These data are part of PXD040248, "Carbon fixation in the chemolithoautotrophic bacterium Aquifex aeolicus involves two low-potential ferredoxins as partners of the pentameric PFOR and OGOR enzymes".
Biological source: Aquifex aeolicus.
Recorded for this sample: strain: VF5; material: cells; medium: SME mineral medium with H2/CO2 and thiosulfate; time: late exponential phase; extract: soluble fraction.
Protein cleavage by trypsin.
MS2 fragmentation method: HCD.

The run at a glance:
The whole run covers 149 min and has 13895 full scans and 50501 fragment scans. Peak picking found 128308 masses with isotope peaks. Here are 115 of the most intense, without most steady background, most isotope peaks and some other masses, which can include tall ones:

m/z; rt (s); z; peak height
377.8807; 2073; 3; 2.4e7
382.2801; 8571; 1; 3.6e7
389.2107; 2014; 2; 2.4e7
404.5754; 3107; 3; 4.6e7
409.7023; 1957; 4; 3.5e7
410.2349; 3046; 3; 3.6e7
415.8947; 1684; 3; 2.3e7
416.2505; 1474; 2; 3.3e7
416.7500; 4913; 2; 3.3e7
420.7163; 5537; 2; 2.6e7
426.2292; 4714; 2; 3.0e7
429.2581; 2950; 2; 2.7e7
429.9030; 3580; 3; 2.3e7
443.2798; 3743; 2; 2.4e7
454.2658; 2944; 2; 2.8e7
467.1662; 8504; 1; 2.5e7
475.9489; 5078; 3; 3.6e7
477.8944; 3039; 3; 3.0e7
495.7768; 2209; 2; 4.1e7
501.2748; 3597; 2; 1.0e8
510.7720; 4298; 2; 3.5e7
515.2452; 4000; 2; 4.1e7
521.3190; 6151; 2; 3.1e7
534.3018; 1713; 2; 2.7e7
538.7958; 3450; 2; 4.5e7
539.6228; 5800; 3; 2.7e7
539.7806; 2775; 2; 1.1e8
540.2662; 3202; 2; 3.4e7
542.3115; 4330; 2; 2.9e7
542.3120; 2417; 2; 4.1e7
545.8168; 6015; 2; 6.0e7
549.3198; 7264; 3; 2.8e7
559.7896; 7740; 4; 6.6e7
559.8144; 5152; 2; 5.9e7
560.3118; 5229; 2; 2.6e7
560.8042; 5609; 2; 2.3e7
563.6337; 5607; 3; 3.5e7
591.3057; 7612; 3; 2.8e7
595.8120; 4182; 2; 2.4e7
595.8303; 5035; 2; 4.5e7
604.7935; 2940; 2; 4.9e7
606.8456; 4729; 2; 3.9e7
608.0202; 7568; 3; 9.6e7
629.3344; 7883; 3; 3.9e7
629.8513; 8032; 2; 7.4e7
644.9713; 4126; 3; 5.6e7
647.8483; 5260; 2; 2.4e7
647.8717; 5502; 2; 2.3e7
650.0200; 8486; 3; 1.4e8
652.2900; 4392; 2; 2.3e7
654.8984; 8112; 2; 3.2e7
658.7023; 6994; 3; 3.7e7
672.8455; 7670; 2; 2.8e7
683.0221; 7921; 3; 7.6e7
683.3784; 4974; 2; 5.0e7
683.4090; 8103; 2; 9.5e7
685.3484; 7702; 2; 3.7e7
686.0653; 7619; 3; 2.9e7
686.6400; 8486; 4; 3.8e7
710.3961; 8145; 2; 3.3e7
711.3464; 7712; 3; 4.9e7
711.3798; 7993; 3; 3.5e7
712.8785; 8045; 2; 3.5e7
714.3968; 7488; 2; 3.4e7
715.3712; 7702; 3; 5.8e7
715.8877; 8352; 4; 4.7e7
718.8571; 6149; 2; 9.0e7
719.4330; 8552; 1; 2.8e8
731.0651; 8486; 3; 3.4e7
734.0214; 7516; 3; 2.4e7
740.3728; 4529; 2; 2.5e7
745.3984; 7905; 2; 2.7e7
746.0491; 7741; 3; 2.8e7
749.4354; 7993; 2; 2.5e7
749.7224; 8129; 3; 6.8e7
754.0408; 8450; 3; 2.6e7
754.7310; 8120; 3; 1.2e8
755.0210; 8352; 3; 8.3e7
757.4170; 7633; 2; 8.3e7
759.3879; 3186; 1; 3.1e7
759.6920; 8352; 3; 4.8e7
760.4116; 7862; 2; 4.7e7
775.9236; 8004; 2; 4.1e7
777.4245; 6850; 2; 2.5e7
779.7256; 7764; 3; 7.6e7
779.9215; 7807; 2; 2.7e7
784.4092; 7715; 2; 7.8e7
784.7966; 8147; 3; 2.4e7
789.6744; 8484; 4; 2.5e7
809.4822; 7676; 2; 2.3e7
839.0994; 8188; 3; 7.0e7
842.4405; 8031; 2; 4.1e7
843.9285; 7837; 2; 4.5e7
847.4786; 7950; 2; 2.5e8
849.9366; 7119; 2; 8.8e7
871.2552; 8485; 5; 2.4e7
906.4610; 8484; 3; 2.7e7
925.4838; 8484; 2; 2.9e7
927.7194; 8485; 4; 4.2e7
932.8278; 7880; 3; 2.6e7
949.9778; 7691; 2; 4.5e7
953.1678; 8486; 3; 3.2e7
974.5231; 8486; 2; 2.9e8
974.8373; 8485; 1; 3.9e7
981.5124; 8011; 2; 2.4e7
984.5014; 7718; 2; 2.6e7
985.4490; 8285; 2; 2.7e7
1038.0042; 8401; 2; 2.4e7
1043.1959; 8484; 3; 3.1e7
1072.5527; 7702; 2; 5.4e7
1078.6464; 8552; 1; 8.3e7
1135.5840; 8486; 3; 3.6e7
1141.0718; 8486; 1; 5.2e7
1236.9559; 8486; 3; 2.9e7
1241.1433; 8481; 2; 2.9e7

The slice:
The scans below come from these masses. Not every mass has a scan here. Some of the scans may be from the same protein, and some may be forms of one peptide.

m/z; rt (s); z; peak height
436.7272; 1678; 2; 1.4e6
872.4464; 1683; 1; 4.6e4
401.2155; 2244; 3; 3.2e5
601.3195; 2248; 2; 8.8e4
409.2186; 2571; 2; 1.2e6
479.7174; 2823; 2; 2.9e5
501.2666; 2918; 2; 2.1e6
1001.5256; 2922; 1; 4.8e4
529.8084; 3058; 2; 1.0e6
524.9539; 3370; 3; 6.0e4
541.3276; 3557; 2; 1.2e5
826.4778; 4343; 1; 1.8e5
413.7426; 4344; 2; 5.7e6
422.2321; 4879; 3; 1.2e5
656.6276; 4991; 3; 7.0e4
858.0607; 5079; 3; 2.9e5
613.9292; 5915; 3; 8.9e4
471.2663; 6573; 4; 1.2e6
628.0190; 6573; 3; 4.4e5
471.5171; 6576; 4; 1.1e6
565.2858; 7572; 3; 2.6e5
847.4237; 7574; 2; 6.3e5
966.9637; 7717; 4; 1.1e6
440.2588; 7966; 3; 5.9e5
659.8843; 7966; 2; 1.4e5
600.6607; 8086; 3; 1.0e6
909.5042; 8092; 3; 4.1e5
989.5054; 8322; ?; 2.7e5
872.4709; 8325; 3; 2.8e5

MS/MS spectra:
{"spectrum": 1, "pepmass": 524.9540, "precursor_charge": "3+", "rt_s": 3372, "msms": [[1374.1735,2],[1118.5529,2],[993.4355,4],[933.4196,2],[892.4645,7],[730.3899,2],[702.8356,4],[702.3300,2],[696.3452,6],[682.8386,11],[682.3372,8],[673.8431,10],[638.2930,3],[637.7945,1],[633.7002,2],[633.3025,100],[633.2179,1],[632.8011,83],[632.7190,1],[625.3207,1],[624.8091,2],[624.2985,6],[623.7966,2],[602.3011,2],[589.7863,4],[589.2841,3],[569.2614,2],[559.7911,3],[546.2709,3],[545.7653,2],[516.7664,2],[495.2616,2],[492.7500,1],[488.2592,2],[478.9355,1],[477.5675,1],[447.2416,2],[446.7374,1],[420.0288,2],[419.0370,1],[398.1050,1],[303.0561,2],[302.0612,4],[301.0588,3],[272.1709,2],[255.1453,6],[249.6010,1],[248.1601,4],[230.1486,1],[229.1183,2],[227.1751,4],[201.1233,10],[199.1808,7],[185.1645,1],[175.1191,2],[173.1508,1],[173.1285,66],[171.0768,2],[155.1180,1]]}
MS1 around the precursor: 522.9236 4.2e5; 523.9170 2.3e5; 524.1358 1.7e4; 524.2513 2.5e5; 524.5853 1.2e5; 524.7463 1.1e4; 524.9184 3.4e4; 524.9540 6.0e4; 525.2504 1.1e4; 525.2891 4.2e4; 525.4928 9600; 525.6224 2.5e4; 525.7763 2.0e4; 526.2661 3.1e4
Assignment: ILVEEGQEVKAETK
Assignment confidence: 0.90
Peak labels: 673.8431 is y12 2+, 199.1808 is a2, 624.2985 is y11 2+, 248.1601 is y2, 227.1751 is b2, 559.7911 is y10 2+, 730.3899 is y13 2+, 495.2616 is y9 2+, 1118.5529 is y10, 230.1486 is y2-H2O

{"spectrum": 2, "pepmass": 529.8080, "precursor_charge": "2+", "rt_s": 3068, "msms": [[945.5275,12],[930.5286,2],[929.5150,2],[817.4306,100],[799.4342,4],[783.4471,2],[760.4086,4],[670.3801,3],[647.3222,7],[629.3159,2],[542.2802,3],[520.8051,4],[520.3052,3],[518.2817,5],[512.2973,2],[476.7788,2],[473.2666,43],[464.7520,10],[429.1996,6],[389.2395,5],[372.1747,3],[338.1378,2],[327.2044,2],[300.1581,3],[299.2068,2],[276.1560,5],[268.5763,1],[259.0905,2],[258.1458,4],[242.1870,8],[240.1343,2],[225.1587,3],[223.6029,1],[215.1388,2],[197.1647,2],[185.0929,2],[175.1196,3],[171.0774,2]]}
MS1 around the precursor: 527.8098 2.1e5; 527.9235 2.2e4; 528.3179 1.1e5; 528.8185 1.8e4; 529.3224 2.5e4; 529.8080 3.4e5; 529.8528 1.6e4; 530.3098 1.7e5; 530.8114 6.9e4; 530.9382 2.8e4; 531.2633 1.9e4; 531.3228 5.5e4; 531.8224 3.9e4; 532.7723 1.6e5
Assignment: IKGIEELEK
Assignment confidence: 0.75
Alternative assignments: LKGIEELEK (0.25)
Mass alone cannot separate the I and L versions.
Peak labels (first sequence): 817.4306 is y7, 473.2666 is y8 2+, 945.5275 is y8, 464.7520 is y8-NH3 2+, 242.1870 is b2, 647.3222 is y5, 429.1996 is int. GIEE, 389.2395 is y3, 276.1560 is y2, 518.2817 is y4, 258.1458 is y2-H2O, 520.8051 is prec-H2O 2+, 760.4086 is y6, 372.1747 is int. IEE, 670.3801 is b6, 225.1587 is b2-NH3, 300.1581 is int. GIE, 299.2068 is b3, 629.3159 is y5-H2O, 259.0905 is int. EE

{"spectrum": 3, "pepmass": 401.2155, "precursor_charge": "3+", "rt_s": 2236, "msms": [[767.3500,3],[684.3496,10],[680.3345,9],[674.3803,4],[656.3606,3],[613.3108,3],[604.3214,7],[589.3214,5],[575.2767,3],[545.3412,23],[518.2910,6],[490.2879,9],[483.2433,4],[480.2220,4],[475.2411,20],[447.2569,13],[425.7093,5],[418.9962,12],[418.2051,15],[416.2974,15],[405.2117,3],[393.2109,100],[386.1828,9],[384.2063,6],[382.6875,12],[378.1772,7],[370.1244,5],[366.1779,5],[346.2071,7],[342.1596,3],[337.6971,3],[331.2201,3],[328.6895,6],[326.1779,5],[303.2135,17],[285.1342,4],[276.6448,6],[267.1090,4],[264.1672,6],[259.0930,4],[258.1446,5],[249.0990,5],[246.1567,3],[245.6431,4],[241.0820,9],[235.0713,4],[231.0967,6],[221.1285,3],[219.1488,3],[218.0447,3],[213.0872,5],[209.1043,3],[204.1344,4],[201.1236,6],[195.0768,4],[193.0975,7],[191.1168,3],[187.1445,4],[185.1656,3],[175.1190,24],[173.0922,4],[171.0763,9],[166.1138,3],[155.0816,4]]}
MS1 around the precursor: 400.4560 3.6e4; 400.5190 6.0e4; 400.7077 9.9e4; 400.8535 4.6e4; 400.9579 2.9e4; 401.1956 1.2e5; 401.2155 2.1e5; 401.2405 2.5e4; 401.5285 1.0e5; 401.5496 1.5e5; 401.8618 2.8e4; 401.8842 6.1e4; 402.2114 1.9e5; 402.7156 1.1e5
Assignment: TFHIGGAATAQK
Assignment confidence: 0.90
Peak labels: 447.2569 is y4, 684.3496 is b7, 386.1828 is b3, 346.2071 is y3, 518.2910 is y5, 258.1446 is y2-NH3, 589.3214 is y6, 613.3108 is b6, 221.1285 is a2

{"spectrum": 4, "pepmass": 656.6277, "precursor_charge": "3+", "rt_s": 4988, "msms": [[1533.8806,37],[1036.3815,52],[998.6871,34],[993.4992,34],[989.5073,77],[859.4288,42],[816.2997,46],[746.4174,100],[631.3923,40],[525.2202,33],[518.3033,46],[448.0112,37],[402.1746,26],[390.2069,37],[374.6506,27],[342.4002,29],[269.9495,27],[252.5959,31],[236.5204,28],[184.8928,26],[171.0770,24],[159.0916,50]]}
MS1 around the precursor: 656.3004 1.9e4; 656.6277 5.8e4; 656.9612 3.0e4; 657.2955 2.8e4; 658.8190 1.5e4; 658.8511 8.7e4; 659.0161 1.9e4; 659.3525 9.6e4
Assignment: HGVC[+57.0215]AMC[+57.0215]YGWDLSQRK
Assignment confidence: 0.90
Peak labels: 746.4174 is y6, 989.5073 is y8, 1036.3815 is b9, 159.0916 is imm. W, 518.3033 is y4, 816.2997 is b7, 631.3923 is y5, 525.2202 is b5

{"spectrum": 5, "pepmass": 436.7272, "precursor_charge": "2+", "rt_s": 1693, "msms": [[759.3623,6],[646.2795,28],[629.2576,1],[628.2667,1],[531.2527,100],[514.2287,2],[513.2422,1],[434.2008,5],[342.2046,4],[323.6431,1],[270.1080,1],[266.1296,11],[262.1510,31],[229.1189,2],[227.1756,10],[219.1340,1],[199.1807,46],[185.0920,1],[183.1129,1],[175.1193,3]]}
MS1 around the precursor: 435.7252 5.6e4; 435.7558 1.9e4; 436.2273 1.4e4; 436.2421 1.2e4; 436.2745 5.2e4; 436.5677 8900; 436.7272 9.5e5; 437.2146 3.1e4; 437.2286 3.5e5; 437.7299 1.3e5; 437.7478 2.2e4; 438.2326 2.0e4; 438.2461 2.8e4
Assignment: IIDPGDSR
Assignment confidence: 0.99
Peak labels: 531.2527 is y5, 199.1807 is a2, 262.1510 is y2, 646.2795 is y6, 266.1296 is y5 2+, 227.1756 is b2, 759.3623 is y7, 434.2008 is y4, 342.2046 is b3, 175.1193 is y1, 514.2287 is y5-NH3, 229.1189 is int. ID, 628.2667 is y6-H2O, 629.2576 is y6-NH3, 323.6431 is y6 2+, 513.2422 is y5-H2O, 270.1080 is int. DPG

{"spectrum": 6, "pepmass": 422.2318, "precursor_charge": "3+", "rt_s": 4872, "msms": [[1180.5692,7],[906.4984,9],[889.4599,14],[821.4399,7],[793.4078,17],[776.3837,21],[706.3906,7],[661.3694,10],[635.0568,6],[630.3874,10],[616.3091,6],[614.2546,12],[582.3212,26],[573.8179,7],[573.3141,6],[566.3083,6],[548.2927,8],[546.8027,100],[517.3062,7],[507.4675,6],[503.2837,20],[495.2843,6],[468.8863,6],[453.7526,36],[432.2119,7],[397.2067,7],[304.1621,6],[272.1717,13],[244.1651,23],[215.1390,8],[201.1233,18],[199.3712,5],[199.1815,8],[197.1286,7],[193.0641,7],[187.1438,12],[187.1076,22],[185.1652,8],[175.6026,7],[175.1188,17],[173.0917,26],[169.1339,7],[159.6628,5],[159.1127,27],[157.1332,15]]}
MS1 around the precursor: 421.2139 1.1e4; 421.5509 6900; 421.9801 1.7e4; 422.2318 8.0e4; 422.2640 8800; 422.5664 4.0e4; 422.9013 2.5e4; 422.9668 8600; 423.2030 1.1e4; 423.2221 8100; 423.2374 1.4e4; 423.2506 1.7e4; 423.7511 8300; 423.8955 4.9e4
Assignment: TASVISFMRPR
Assignment confidence: 0.99
Peak labels: 546.8027 is y9 2+, 453.7526 is y7 2+, 159.1127 is int. SV-CO, 582.3212 is y10 2+, 173.0917 is b2, 187.1076 is int. SV, 776.3837 is y6-NH3, 503.2837 is y8 2+, 201.1233 is int. IS, 793.4078 is y6, 175.1188 is y1, 272.1717 is y2, 906.4984 is y7, 573.8179 is y10-H2O 2+ isotope, 397.2067 is y6 2+, 573.3141 is y10-H2O 2+

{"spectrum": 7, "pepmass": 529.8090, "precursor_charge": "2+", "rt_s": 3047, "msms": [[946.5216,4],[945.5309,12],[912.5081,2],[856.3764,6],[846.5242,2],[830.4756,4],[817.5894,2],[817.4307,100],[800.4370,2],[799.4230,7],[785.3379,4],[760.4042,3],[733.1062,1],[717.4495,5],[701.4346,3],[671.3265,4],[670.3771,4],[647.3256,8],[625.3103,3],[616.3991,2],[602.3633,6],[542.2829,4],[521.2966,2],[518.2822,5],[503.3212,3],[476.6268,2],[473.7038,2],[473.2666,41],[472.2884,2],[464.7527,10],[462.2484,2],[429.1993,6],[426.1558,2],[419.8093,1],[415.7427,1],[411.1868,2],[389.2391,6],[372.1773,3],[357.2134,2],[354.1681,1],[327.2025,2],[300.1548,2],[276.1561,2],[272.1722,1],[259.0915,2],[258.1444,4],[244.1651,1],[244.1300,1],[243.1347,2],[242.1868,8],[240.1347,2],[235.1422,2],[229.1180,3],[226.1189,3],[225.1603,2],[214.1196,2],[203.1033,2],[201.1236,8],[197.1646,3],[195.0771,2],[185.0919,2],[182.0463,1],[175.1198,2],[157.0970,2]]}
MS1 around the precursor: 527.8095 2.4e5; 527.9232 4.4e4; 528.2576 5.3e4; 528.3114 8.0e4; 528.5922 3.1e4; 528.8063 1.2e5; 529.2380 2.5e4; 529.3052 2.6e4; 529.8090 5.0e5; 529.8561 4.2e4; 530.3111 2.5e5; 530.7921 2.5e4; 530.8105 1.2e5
Assignment: IKGIEELEK
Assignment confidence: 0.75
Alternative assignments: LKGIEELEK (0.25)
Mass alone cannot separate the I and L versions.
Peak labels (first sequence): 817.4307 is y7, 473.2666 is y8 2+, 945.5309 is y8, 464.7527 is y8-NH3 2+, 647.3256 is y5, 242.1868 is b2, 799.4230 is y7-H2O, 389.2391 is y3, 429.1993 is int. GIEE, 518.2822 is y4, 670.3771 is b6, 258.1444 is y2-H2O, 760.4042 is y6, 372.1773 is int. IEE, 276.1561 is y2, 300.1548 is int. GIE, 225.1603 is b2-NH3, 259.0915 is int. EE, 521.2966 is prec-NH3 2+, 912.5081 is b8, 243.1347 is int. IE, 354.1681 is int. IEE-H2O

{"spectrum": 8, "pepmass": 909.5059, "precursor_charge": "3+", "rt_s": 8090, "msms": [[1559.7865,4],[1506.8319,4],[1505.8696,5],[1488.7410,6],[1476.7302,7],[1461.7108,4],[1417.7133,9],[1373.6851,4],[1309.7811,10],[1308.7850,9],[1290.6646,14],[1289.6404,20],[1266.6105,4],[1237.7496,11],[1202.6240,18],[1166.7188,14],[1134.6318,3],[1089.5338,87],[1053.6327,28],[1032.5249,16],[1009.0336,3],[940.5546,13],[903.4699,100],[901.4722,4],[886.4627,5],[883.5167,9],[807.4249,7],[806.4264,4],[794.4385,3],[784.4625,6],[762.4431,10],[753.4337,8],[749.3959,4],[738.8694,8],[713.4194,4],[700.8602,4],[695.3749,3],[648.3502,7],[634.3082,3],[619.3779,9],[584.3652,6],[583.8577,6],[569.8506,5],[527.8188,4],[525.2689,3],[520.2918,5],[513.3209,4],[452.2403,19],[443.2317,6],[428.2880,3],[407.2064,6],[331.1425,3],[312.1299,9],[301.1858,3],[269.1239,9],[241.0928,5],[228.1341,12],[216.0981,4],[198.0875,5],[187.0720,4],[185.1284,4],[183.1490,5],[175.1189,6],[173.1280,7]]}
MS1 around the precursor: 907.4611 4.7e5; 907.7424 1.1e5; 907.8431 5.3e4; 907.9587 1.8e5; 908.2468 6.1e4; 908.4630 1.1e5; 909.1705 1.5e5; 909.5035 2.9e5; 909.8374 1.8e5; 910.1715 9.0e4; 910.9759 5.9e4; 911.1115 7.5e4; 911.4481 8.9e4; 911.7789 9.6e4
Assignment: KIVSVGEAVGIIAAQSIGEPGTQLTMR selected as M+1
Assignment confidence: 0.99
Peak labels: 903.4699 is y8, 1089.5338 is y10, 1053.6327 is b11, 1289.6404 is y12, 452.2403 is y8 2+, 1202.6240 is y11, 1032.5249 is y9, 1166.7188 is b12, 940.5546 is b10, 228.1341 is int. AVG, 1237.7496 is b13, 762.4431 is b16 2+, 1309.7811 is b14 isotope, 619.3779 is b13 2+, 1308.7850 is b14, 1417.7133 is y13, 883.5167 is b9, 753.4337 is b16-H2O 2+, 807.4249 is y7 isotope, 648.3502 is y5, 583.8577 is b12 2+, 407.2064 is y3, 784.4625 is b8, 1488.7410 is y14, 443.2317 is y8-H2O 2+, 175.1189 is y1, 520.2918 is y4, 198.0875 is int. QS-H2O, 1505.8696 is b16-H2O, 713.4194 is b7, 187.0720 is int. GE, 185.1284 is int. IA, 1559.7865 is y15, 216.0981 is int. QS, 749.3959 is y6, 1506.8319 is b16-NH3, 806.4264 is y7, 428.2880 is b4

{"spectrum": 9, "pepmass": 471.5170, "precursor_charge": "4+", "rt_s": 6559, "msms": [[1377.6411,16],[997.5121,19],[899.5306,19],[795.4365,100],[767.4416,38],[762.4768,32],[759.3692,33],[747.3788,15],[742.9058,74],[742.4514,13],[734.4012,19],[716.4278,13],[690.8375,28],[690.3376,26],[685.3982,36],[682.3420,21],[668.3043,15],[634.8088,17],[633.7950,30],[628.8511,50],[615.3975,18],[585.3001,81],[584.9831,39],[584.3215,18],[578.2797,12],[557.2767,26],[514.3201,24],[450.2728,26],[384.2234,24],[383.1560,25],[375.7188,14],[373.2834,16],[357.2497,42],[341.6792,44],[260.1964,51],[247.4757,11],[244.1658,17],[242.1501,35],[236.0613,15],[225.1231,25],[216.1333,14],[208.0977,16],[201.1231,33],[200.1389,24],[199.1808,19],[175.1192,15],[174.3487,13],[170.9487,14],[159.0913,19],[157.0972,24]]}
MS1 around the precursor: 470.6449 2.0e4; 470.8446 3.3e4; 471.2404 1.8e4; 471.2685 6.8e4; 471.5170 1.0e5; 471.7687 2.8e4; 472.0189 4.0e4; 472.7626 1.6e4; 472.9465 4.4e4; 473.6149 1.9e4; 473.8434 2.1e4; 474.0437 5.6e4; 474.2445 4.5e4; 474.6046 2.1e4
Assignment: LQGVDINDKHFEIIIK selected as M+1
Assignment confidence: 0.99
Peak labels: 742.9058 is y12 2+, 260.1964 is y2, 628.8511 is y10 2+, 685.3982 is y11 2+, 242.1501 is b2, 762.4768 is y6, 690.8375 is b12-NH3 2+ isotope, 450.2728 is y7 2+, 690.3376 is b12-NH3 2+, 225.1231 is b2-NH3, 514.3201 is y8 2+, 734.4012 is y12-NH3 2+, 899.5306 is y7, 615.3975 is y5, 373.2834 is y3

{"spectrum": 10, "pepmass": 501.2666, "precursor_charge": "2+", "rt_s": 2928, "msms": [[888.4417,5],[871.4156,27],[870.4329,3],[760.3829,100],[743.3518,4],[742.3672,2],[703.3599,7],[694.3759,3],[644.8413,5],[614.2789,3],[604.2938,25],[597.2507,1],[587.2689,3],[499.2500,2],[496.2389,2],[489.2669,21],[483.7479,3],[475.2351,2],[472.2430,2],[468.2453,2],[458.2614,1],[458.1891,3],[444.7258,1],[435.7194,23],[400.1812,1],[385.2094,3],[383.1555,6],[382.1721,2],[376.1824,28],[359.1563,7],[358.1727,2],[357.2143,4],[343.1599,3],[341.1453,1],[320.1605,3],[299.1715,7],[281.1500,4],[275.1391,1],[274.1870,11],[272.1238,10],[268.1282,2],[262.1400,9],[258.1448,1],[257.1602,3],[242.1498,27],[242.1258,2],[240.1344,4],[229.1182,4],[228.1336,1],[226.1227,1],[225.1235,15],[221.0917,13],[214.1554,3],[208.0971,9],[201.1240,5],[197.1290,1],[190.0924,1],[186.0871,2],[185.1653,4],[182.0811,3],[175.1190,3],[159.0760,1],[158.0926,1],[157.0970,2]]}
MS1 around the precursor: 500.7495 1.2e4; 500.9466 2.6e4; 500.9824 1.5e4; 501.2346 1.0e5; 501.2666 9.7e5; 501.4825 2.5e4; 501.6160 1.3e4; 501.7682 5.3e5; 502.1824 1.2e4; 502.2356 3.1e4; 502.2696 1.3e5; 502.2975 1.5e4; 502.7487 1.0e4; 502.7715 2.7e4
Assignment: LQGVDINDK
Assignment confidence: 0.99
Peak labels: 760.3829 is y7, 376.1824 is y3, 871.4156 is y8-NH3, 242.1498 is b2, 604.2938 is y5, 435.7194 is y8-H2O 2+, 489.2669 is y4, 225.1235 is b2-NH3, 272.1238 is int. GVD, 262.1400 is y2, 703.3599 is y6, 359.1563 is y3-NH3, 299.1715 is b3, 888.4417 is y8, 201.1240 is int. DI-CO, 743.3518 is y7-NH3, 229.1182 is int. DI, 870.4329 is y8-H2O, 214.1554 is a2, 458.1891 is int. DIND, 385.2094 is int. GVDI, 343.1599 is int. DIN, 587.2689 is y5-NH3, 157.0970 is int. GV, 496.2389 is b5-NH3, 358.1727 is y3-H2O, 742.3672 is y7-H2O, 472.2430 is y4-NH3, 186.0871 is int. QG, 444.7258 is y8 2+, 400.1812 is int. QGVD, 228.1336 is int. IN, 158.0926 is int. QG-CO

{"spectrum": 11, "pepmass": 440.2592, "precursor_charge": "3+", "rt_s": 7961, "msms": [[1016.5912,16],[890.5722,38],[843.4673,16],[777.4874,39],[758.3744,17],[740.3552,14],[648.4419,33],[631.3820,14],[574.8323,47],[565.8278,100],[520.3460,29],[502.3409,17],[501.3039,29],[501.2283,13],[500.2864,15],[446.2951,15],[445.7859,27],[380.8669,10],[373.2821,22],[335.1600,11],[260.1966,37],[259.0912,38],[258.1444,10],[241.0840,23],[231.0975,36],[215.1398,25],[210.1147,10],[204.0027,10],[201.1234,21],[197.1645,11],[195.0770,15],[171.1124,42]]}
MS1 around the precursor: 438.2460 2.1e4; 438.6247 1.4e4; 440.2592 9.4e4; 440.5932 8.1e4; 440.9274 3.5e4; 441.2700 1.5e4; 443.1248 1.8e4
Assignment: GIEELEKFLLK
Assignment confidence: 0.99
Peak labels: 565.8278 is y9-H2O 2+, 574.8323 is y9 2+, 171.1124 is b2, 777.4874 is y6, 890.5722 is y7, 259.0912 is int. EE, 260.1966 is y2, 231.0975 is int. EE-CO, 648.4419 is y5, 501.3039 is y8-H2O 2+, 520.3460 is y4, 445.7859 is y7 2+, 241.0840 is int. EE-H2O, 373.2821 is y3, 502.3409 is y4-H2O, 631.3820 is y10 2+, 258.1444 is int. EK

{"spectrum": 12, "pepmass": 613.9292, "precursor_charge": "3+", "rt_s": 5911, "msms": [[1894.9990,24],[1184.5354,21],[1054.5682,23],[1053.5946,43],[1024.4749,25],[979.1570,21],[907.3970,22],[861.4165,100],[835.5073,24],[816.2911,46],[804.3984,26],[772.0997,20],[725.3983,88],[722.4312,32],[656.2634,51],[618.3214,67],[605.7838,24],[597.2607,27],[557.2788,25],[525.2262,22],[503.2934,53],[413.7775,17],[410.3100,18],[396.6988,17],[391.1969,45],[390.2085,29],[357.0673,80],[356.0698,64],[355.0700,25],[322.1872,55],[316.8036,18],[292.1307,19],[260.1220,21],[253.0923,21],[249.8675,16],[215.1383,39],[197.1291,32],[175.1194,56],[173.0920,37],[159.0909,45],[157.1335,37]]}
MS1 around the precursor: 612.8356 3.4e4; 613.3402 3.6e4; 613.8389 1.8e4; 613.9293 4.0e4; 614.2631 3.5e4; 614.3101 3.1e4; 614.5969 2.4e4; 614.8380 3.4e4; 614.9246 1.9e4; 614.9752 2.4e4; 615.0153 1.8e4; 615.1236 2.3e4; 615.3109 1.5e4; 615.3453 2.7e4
Relative to scan 4, this peptide measures about 128.10 Da lighter. The peaks in common include scan 4's b5 and b7. Moved by the same mass: scan 4's y4 to 390.2085 (y3 here), y5 to 503.2934 (y4 here), y6 to 618.3214 (y5 here), y8 to 861.4165 (y7 here).
Assignment: HGVC[+57.0215]AMC[+57.0215]YGWDLSQR
Assignment confidence: 0.99
Peak labels: 861.4165 is y7, 618.3214 is y5, 175.1194 is y1, 503.2934 is y4, 656.2634 is b6, 816.2911 is b7, 159.0909 is imm. W, 390.2085 is y3, 804.3984 is y6, 1024.4749 is y8, 525.2262 is b5, 1184.5354 is y9

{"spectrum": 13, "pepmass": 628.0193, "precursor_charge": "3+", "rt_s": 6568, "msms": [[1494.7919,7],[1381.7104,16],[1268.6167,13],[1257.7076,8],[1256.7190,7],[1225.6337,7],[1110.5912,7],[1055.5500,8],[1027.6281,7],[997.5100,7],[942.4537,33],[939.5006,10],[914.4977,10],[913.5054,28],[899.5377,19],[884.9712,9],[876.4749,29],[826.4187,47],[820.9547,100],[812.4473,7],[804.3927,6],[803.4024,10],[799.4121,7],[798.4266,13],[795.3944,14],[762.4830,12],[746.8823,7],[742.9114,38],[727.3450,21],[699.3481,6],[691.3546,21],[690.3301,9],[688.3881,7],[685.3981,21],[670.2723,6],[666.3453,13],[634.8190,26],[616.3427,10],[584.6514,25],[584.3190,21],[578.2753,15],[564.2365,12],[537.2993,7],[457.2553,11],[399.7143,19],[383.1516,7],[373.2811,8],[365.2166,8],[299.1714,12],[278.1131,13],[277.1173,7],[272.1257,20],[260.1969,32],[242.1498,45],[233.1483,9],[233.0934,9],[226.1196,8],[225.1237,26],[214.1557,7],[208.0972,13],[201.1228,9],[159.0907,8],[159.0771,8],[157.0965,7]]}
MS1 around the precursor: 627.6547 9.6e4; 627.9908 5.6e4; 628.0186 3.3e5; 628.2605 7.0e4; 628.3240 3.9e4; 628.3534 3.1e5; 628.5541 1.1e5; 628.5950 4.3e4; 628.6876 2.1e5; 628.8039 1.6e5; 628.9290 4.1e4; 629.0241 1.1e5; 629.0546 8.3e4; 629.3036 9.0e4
Against scan 10, the neutral mass is about 880.52 Da heavier. Shared peaks include that scan's b2 and b3. Shifted by that mass, divided by the ion's charge: that scan's y3 to 1256.7190 (y10 here), y8 2+ to 884.9712 (y15 2+ here).
Assignment: LQGVDINDKHFEIIIK
Assignment confidence: 0.99
Peak labels: 820.9547 is y14 2+, 242.1498 is b2, 742.9114 is y12 2+, 260.1969 is y2, 876.4749 is y15-NH3 2+, 225.1237 is b2-NH3, 685.3981 is y11 2+, 272.1257 is int. GVD, 899.5377 is y7, 299.1714 is b3, 762.4830 is y6, 884.9712 is y15 2+, 690.3301 is b12-NH3 2+, 373.2811 is y3, 1027.6281 is y8, 1256.7190 is y10, 812.4473 is y14-NH3 2+, 746.8823 is b13-NH3 2+, 214.1557 is a2, 277.1173 is int. FE, 157.0965 is int. GV
Probably co-isolated: INNRDNVIFEEATAFK (3+), giving 365.2166 is y3, 537.2993 is y5, 666.3453 is y6, 727.3450 is b6, 795.3944 is y7, 826.4187 is b7, 939.5006 is b8, 942.4537 is y8

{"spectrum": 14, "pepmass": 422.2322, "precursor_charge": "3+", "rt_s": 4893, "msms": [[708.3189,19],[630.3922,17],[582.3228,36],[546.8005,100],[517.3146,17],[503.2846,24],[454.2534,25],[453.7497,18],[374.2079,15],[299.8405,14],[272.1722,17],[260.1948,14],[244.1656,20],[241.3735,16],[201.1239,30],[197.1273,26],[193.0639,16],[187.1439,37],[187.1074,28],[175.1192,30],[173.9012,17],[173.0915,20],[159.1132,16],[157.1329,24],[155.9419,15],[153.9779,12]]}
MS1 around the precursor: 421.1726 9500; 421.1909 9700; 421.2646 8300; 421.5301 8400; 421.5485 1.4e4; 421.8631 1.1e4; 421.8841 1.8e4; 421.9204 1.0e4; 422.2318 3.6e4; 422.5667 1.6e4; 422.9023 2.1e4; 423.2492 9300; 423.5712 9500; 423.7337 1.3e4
The same precursor as scan 6 and at about the same time. Shared peaks include scan 6's b2, y1, y2, y7 2+, y8 2+, y9 2+ and y10 2+.
Assignment: TASVISFMRPR
Assignment confidence: 0.99
Peak labels: 546.8005 is y9 2+, 582.3228 is y10 2+, 175.1192 is y1, 503.2846 is y8 2+, 173.0915 is b2, 453.7497 is y7 2+, 272.1722 is y2

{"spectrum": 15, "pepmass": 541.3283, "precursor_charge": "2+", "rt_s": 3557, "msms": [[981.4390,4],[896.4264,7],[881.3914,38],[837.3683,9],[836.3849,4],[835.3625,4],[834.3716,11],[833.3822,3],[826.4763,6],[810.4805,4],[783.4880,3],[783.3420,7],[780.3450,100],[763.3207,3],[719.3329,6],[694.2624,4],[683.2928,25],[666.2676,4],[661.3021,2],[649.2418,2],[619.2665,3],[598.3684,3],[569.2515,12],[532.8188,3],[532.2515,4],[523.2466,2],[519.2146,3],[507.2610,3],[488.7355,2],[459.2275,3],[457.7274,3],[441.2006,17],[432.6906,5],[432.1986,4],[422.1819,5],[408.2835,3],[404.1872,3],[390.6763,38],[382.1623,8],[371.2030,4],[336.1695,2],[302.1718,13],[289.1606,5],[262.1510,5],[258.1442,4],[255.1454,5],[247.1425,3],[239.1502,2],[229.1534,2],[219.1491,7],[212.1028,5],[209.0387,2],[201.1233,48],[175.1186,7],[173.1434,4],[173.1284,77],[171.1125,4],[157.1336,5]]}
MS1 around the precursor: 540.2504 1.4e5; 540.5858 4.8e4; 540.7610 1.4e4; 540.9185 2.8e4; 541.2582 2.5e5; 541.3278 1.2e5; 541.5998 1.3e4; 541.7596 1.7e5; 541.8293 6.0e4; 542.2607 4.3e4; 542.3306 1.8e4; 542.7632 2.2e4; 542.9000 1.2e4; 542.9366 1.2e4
Assignment: VRDIVGGLPR
Assignment confidence: 0.75
Peak labels: 175.1186 is y1, 826.4763 is y8, 255.1454 is y2-NH3, 810.4805 is b8, 371.2030 is b3, 598.3684 is y6, 239.1502 is b2-NH3
Probably co-isolated: SITPNFC[+57.0215]SR (2+), giving 201.1233 is b2, 262.1510 is y2, 302.1718 is b3, 422.1819 is y3, 569.2515 is y4, 683.2928 is y5, 780.3450 is y6, 881.3914 is y7

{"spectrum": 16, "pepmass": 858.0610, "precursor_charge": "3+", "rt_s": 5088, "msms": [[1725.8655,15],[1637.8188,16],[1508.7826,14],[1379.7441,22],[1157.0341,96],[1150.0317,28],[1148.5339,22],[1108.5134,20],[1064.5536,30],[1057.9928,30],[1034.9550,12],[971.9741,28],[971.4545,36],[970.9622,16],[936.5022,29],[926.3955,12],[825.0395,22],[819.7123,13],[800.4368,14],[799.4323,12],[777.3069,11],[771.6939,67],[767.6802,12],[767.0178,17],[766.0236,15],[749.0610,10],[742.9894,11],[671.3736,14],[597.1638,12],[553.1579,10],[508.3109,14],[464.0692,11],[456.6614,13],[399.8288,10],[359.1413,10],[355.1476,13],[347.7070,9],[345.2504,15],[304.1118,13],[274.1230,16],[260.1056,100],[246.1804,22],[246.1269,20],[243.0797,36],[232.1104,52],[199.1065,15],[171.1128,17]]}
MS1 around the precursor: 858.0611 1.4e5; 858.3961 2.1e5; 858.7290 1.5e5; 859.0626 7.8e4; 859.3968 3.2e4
Assignment: VC[+57.0215]PTC[+71.0371]SESEETTIQHQYYVVK
Assignment confidence: 0.90
Peak labels: 260.1056 is b2, 1157.0341 is y19 2+, 771.6939 is y19 3+, 232.1104 is a2, 1057.9928 is y17 2+, 1064.5536 is y8, 936.5022 is y7, 1379.7441 is y11, 1148.5339 is y19-NH3 2+, 246.1804 is y2, 825.0395 is y20 3+, 1108.5134 is y18 2+, 171.1128 is int. PT-CO, 1637.8188 is y13, 970.9622 is y16 2+, 345.2504 is y3, 199.1065 is int. PT, 1508.7826 is y12, 671.3736 is y5, 508.3109 is y4, 304.1118 is int. SES, 799.4323 is y6, 359.1413 is int. C[+57.0215]PT

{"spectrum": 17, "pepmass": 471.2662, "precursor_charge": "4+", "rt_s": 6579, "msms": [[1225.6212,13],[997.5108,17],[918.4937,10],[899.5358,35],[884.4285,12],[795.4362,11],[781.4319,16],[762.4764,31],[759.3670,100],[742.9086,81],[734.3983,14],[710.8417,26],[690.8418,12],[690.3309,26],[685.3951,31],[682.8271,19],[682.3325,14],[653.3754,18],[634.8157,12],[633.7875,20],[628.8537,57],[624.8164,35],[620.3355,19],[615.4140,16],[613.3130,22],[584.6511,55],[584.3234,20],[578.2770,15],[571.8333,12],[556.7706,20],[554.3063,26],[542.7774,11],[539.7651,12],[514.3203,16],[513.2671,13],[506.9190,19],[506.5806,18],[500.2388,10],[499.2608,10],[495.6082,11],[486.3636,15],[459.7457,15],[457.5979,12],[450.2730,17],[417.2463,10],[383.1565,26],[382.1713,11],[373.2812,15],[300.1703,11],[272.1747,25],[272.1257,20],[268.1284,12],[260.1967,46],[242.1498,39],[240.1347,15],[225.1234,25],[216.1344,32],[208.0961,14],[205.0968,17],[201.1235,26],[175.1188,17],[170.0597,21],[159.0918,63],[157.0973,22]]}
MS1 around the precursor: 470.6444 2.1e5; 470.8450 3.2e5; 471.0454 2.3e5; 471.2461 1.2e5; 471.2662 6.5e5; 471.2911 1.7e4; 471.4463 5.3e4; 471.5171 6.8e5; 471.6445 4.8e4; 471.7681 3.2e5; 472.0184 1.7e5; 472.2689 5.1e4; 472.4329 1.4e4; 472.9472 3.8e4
Same neutral mass as scan 13, at another charge and at about the same time. The peaks in common include that scan's b2, y2, y3, y6, y7, y11 2+ and y12 2+.
Assignment: LQGVDINDKHFEIIIK
Assignment confidence: 0.99
Peak labels: 742.9086 is y12 2+, 628.8537 is y10 2+, 260.1967 is y2, 242.1498 is b2, 899.5358 is y7, 762.4764 is y6, 685.3951 is y11 2+, 690.3309 is b12-NH3 2+, 225.1234 is b2-NH3, 272.1257 is int. GVD, 620.3355 is y10-NH3 2+, 450.2730 is y7 2+, 514.3203 is y8 2+, 615.4140 is y5, 373.2812 is y3, 486.3636 is y4, 734.3983 is y12-NH3 2+, 513.2671 is b5, 571.8333 is y9 2+, 495.6082 is y12 3+

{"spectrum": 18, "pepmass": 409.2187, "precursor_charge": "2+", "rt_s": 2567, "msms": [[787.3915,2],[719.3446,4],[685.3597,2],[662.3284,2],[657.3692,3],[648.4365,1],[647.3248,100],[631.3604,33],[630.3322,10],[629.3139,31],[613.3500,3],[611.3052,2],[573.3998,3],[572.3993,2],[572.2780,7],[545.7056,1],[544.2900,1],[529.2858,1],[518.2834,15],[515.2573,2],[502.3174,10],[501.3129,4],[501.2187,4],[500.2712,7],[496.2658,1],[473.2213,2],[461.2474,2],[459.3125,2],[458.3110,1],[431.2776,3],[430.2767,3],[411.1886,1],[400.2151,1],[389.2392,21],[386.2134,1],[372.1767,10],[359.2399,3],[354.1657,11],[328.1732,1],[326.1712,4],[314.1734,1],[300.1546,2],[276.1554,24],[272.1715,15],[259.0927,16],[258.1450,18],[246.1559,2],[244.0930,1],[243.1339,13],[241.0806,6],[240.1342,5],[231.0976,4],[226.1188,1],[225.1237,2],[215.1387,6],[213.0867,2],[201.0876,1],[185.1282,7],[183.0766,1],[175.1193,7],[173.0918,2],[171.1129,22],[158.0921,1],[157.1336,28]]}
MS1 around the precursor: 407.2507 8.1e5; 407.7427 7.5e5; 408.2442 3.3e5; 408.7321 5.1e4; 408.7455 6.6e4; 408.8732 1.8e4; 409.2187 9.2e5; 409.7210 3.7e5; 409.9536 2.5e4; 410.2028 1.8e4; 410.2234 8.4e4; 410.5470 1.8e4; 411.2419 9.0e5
Against scan 11, this peptide measures about 501.33 Da lighter. Shared peaks include scan 11's b2. Shifted by that mass: scan 11's y6 to 276.1554 (y2 here), y7 to 389.2392 (y3 here).
Assignment: GIEELEK
Assignment confidence: 0.65
Alternative assignments: GLEELEK (0.20)
Mass alone cannot separate the I and L versions.
Peak labels (first sequence): 647.3248 is y5, 629.3139 is y5-H2O, 276.1554 is y2, 171.1129 is b2, 389.2392 is y3, 258.1450 is y2-H2O, 259.0927 is int. EE, 518.2834 is y4, 243.1339 is int. IE, 354.1657 is int. IEE-H2O, 372.1767 is int. IEE, 500.2712 is y4-H2O, 241.0806 is int. EE-H2O, 215.1387 is int. IE-CO, 231.0976 is int. EE-CO, 501.2187 is int. EELE, 225.1237 is int. IE-H2O, 300.1546 is b3, 411.1886 is b4-H2O, 400.2151 is prec-H2O 2+

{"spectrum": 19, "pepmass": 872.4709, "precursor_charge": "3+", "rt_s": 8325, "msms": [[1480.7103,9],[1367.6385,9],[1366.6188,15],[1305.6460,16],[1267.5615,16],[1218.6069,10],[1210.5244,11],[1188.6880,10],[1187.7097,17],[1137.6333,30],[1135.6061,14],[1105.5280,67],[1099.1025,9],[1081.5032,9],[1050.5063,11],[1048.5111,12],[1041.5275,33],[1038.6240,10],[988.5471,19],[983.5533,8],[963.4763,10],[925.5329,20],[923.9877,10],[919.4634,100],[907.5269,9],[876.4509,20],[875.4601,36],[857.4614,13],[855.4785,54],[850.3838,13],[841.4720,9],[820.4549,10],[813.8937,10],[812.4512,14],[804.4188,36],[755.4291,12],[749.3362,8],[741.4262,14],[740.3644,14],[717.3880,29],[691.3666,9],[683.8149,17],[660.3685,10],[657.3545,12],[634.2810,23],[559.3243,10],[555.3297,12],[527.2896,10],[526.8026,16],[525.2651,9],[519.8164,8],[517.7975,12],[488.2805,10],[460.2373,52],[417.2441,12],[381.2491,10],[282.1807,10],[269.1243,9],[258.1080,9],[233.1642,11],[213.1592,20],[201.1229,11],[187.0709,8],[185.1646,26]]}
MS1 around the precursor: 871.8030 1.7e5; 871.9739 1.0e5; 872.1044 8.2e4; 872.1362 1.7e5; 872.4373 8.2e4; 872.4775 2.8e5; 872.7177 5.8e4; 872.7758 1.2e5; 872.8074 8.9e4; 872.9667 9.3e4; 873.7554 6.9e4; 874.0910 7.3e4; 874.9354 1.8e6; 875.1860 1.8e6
Assignment: IVSVGEAVGIIAAQSIGEPGTQLTM[+15.9949]R selected as M+2
Assignment confidence: 0.90
Peak labels: 919.4634 is y8, 1105.5280 is y10, 460.2373 is y8 2+, 1041.5275 is y10-CH4SO, 185.1646 is a2, 213.1592 is b2, 925.5329 is b10, 1305.6460 is y12, 812.4512 is b9, 1048.5111 is y9, 755.4291 is b8, 1218.6069 is y11, 381.2491 is b4-H2O, 282.1807 is b3-H2O, 1038.6240 is b11, 907.5269 is b10-H2O, 258.1080 is int. GEA

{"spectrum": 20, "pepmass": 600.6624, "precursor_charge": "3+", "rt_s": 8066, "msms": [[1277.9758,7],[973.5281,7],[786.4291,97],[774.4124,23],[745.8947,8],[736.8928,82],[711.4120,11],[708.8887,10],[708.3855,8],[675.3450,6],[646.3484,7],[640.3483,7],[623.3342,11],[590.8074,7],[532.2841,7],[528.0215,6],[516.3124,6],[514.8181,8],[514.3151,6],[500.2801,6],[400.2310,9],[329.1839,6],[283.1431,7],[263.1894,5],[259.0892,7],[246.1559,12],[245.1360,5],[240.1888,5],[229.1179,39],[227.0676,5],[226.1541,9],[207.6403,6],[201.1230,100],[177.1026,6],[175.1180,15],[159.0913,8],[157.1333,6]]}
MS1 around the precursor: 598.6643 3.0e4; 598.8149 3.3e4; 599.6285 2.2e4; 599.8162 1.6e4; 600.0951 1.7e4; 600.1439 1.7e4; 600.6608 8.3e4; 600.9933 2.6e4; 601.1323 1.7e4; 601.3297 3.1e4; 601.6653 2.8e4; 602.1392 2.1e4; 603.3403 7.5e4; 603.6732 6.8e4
Assignment: DIVGGLPRVEELFEAR
Assignment confidence: 0.90
Peak labels: 201.1230 is a2, 786.4291 is y14 2+, 736.8928 is y13 2+, 229.1179 is b2, 175.1180 is y1, 246.1559 is y2, 623.3342 is y10 2+, 708.8887 is y12 2+ isotope, 708.3855 is y12 2+

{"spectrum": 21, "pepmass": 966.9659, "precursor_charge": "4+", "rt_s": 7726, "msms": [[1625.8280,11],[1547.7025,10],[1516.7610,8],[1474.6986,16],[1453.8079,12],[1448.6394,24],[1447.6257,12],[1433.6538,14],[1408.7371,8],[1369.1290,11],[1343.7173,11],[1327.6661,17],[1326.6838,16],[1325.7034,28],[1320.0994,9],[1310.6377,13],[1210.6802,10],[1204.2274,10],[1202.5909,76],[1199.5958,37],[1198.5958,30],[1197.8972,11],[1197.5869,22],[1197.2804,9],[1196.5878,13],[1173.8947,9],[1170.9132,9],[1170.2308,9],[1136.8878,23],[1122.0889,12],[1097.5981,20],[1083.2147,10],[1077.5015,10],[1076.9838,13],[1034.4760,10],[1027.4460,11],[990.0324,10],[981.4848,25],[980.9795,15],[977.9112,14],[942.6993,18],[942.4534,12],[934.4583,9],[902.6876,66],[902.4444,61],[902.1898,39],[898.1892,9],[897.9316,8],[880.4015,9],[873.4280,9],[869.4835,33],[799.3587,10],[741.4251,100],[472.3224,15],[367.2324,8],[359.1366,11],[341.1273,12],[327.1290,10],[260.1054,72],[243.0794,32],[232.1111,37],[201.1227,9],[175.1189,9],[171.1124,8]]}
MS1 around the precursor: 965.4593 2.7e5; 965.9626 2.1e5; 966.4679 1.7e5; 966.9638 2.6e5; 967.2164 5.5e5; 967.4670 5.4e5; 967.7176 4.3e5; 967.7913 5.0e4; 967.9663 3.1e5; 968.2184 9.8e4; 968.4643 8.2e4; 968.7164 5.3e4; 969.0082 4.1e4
Assignment: VC[+57.0215]PTC[+57.0215]SESEETTIQHQYYVVKDLEVQPGDILAR
Assignment confidence: 0.90
Peak labels: 741.4251 is y7, 1202.5909 is y31 3+, 260.1054 is b2, 902.6876 is y31 4+ 2nd isotope, 902.4444 is y31 4+ isotope, 902.1898 is y31 4+, 232.1111 is a2, 869.4835 is y8, 1325.7034 is y12, 1097.5981 is y10, 472.3224 is y4, 1122.0889 is y19 2+, 1453.8079 is y13, 341.1273 is int. C[+57.0215]PT-H2O, 359.1366 is int. C[+57.0215]PT, 1343.7173 is y23 2+, 1083.2147 is y28 3+, 1210.6802 is y11, 175.1189 is y1, 1170.2308 is y30 3+

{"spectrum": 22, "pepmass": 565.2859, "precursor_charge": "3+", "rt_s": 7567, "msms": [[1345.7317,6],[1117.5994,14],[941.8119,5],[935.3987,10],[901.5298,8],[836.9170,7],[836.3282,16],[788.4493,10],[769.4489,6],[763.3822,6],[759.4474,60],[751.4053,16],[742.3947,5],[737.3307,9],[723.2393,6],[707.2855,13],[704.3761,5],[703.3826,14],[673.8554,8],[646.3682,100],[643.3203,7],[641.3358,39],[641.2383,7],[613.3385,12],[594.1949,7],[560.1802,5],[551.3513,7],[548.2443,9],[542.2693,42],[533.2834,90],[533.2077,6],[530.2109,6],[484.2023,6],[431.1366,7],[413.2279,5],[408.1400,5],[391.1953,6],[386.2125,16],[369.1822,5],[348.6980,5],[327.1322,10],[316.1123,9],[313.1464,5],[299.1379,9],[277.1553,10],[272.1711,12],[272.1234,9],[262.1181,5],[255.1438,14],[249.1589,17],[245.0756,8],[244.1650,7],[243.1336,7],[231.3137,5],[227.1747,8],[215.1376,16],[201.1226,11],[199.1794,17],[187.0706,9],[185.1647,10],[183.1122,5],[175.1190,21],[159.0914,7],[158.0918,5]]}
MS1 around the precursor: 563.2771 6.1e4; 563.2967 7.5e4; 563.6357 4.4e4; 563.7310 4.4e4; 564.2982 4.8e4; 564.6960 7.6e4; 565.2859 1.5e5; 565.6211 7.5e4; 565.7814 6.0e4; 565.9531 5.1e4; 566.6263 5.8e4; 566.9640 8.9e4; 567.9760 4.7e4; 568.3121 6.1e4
Assignment: IYEDADEVIIFNPR
Assignment confidence: 0.99
Peak labels: 646.3682 is y5, 533.2834 is y4, 759.4474 is y6, 175.1190 is y1, 249.1589 is a2, 199.1794 is int. II-CO, 386.2125 is y3, 836.3282 is b7, 255.1438 is y2-NH3, 707.2855 is b6, 272.1711 is y2, 935.3987 is b8, 277.1553 is b2, 316.1123 is int. EDA, 187.0706 is int. DA, 227.1747 is int. II, 245.0756 is int. ED, 369.1822 is y3-NH3, 158.0918 is y1-NH3, 408.1400 is int. YED, 262.1181 is int. FN

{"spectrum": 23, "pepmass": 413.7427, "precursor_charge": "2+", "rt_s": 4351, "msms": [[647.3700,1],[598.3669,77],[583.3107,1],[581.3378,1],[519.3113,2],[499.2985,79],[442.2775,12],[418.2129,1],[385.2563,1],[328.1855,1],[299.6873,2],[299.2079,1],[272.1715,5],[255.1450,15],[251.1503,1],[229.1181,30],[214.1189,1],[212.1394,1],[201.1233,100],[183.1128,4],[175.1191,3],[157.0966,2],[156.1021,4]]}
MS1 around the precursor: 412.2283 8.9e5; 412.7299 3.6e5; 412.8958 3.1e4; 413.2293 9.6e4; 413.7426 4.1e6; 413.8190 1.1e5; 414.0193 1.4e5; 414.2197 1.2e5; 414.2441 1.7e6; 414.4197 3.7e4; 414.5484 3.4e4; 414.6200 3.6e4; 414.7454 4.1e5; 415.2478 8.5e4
Compared with scan 20, the neutral mass is about 973.49 Da lighter. Shared peaks include scan 20's b2 and y1. Moved by the same mass, divided by the ion's charge: scan 20's y14 2+ to 299.6873 (y6 2+ here).
Assignment: DIVGGLPR
Assignment confidence: 0.99
Peak labels: 201.1233 is a2, 499.2985 is y5, 598.3669 is y6, 229.1181 is b2, 255.1450 is y2-NH3, 442.2775 is y4, 272.1715 is y2, 175.1191 is y1, 299.6873 is y6 2+, 157.0966 is int. VG, 328.1855 is b3, 581.3378 is y6-NH3, 385.2563 is y3, 214.1189 is int. VGG

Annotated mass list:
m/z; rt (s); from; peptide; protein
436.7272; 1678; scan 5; IIDPGDSR; rpoC
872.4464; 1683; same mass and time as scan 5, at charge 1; IIDPGDSR; rpoC
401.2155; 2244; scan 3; TFHIGGAATAQK; rpoC
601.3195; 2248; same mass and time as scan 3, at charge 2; TFHIGGAATAQK; rpoC
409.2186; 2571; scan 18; GIEELEK (I or L uncertain); rpoC (or a close relative)
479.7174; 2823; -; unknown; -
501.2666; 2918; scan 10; LQGVDINDK; rpoC
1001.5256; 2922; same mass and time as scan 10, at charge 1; LQGVDINDK; rpoC
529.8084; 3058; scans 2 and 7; IKGIEELEK (I or L uncertain); rpoC
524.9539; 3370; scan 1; ILVEEGQEVKAETK; rpoC
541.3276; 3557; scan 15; VRDIVGGLPR (uncertain); rpoC, if the peptide is right
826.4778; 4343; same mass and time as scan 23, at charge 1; DIVGGLPR; rpoC
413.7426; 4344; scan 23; DIVGGLPR; rpoC
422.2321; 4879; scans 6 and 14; TASVISFMRPR; rpoC
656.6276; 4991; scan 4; HGVC[+57.0215]AMC[+57.0215]YGWDLSQRK; rpoC
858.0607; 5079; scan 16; VC[+57.0215]PTC[+71.0371]SESEETTIQHQYYVVK; rpoC
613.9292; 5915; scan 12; HGVC[+57.0215]AMC[+57.0215]YGWDLSQR; rpoC
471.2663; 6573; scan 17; LQGVDINDKHFEIIIK; rpoC
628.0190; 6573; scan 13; LQGVDINDKHFEIIIK; rpoC
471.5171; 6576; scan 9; LQGVDINDKHFEIIIK selected as M+1; rpoC
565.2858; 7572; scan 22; IYEDADEVIIFNPR; rpoC
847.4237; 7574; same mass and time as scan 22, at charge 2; IYEDADEVIIFNPR; rpoC
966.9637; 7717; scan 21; VC[+57.0215]PTC[+57.0215]SESEETTIQHQYYVVKDLEVQPGDILAR; rpoC
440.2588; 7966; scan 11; GIEELEKFLLK; rpoC
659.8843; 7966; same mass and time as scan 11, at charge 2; GIEELEKFLLK; rpoC
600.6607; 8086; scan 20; DIVGGLPRVEELFEAR; rpoC
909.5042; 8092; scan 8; KIVSVGEAVGIIAAQSIGEPGTQLTMR selected as M+1; rpoC
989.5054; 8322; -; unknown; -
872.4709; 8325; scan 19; IVSVGEAVGIIAAQSIGEPGTQLTM[+15.9949]R selected as M+2; rpoC

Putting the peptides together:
- Scans 1, 2, 3, 4, 5, 6, 7, 8, 9, 10, 11, 12, 13, 14, 16, 17, 18, 19, 20, 21, 22 and 23: 18 peptides of DNA-directed RNA polymerase subunit beta' (rpoC, O67763). These scans cover residues 1006-1059, 1117-1130, 1171-1181, 1223-1255, 1265-1280, 1297-1310, 1408-1420, 1428-1443 and 1451-1458 of its 1574 residues. 1 of the peptides could also come from a close relative. Scan 15 may belong here too.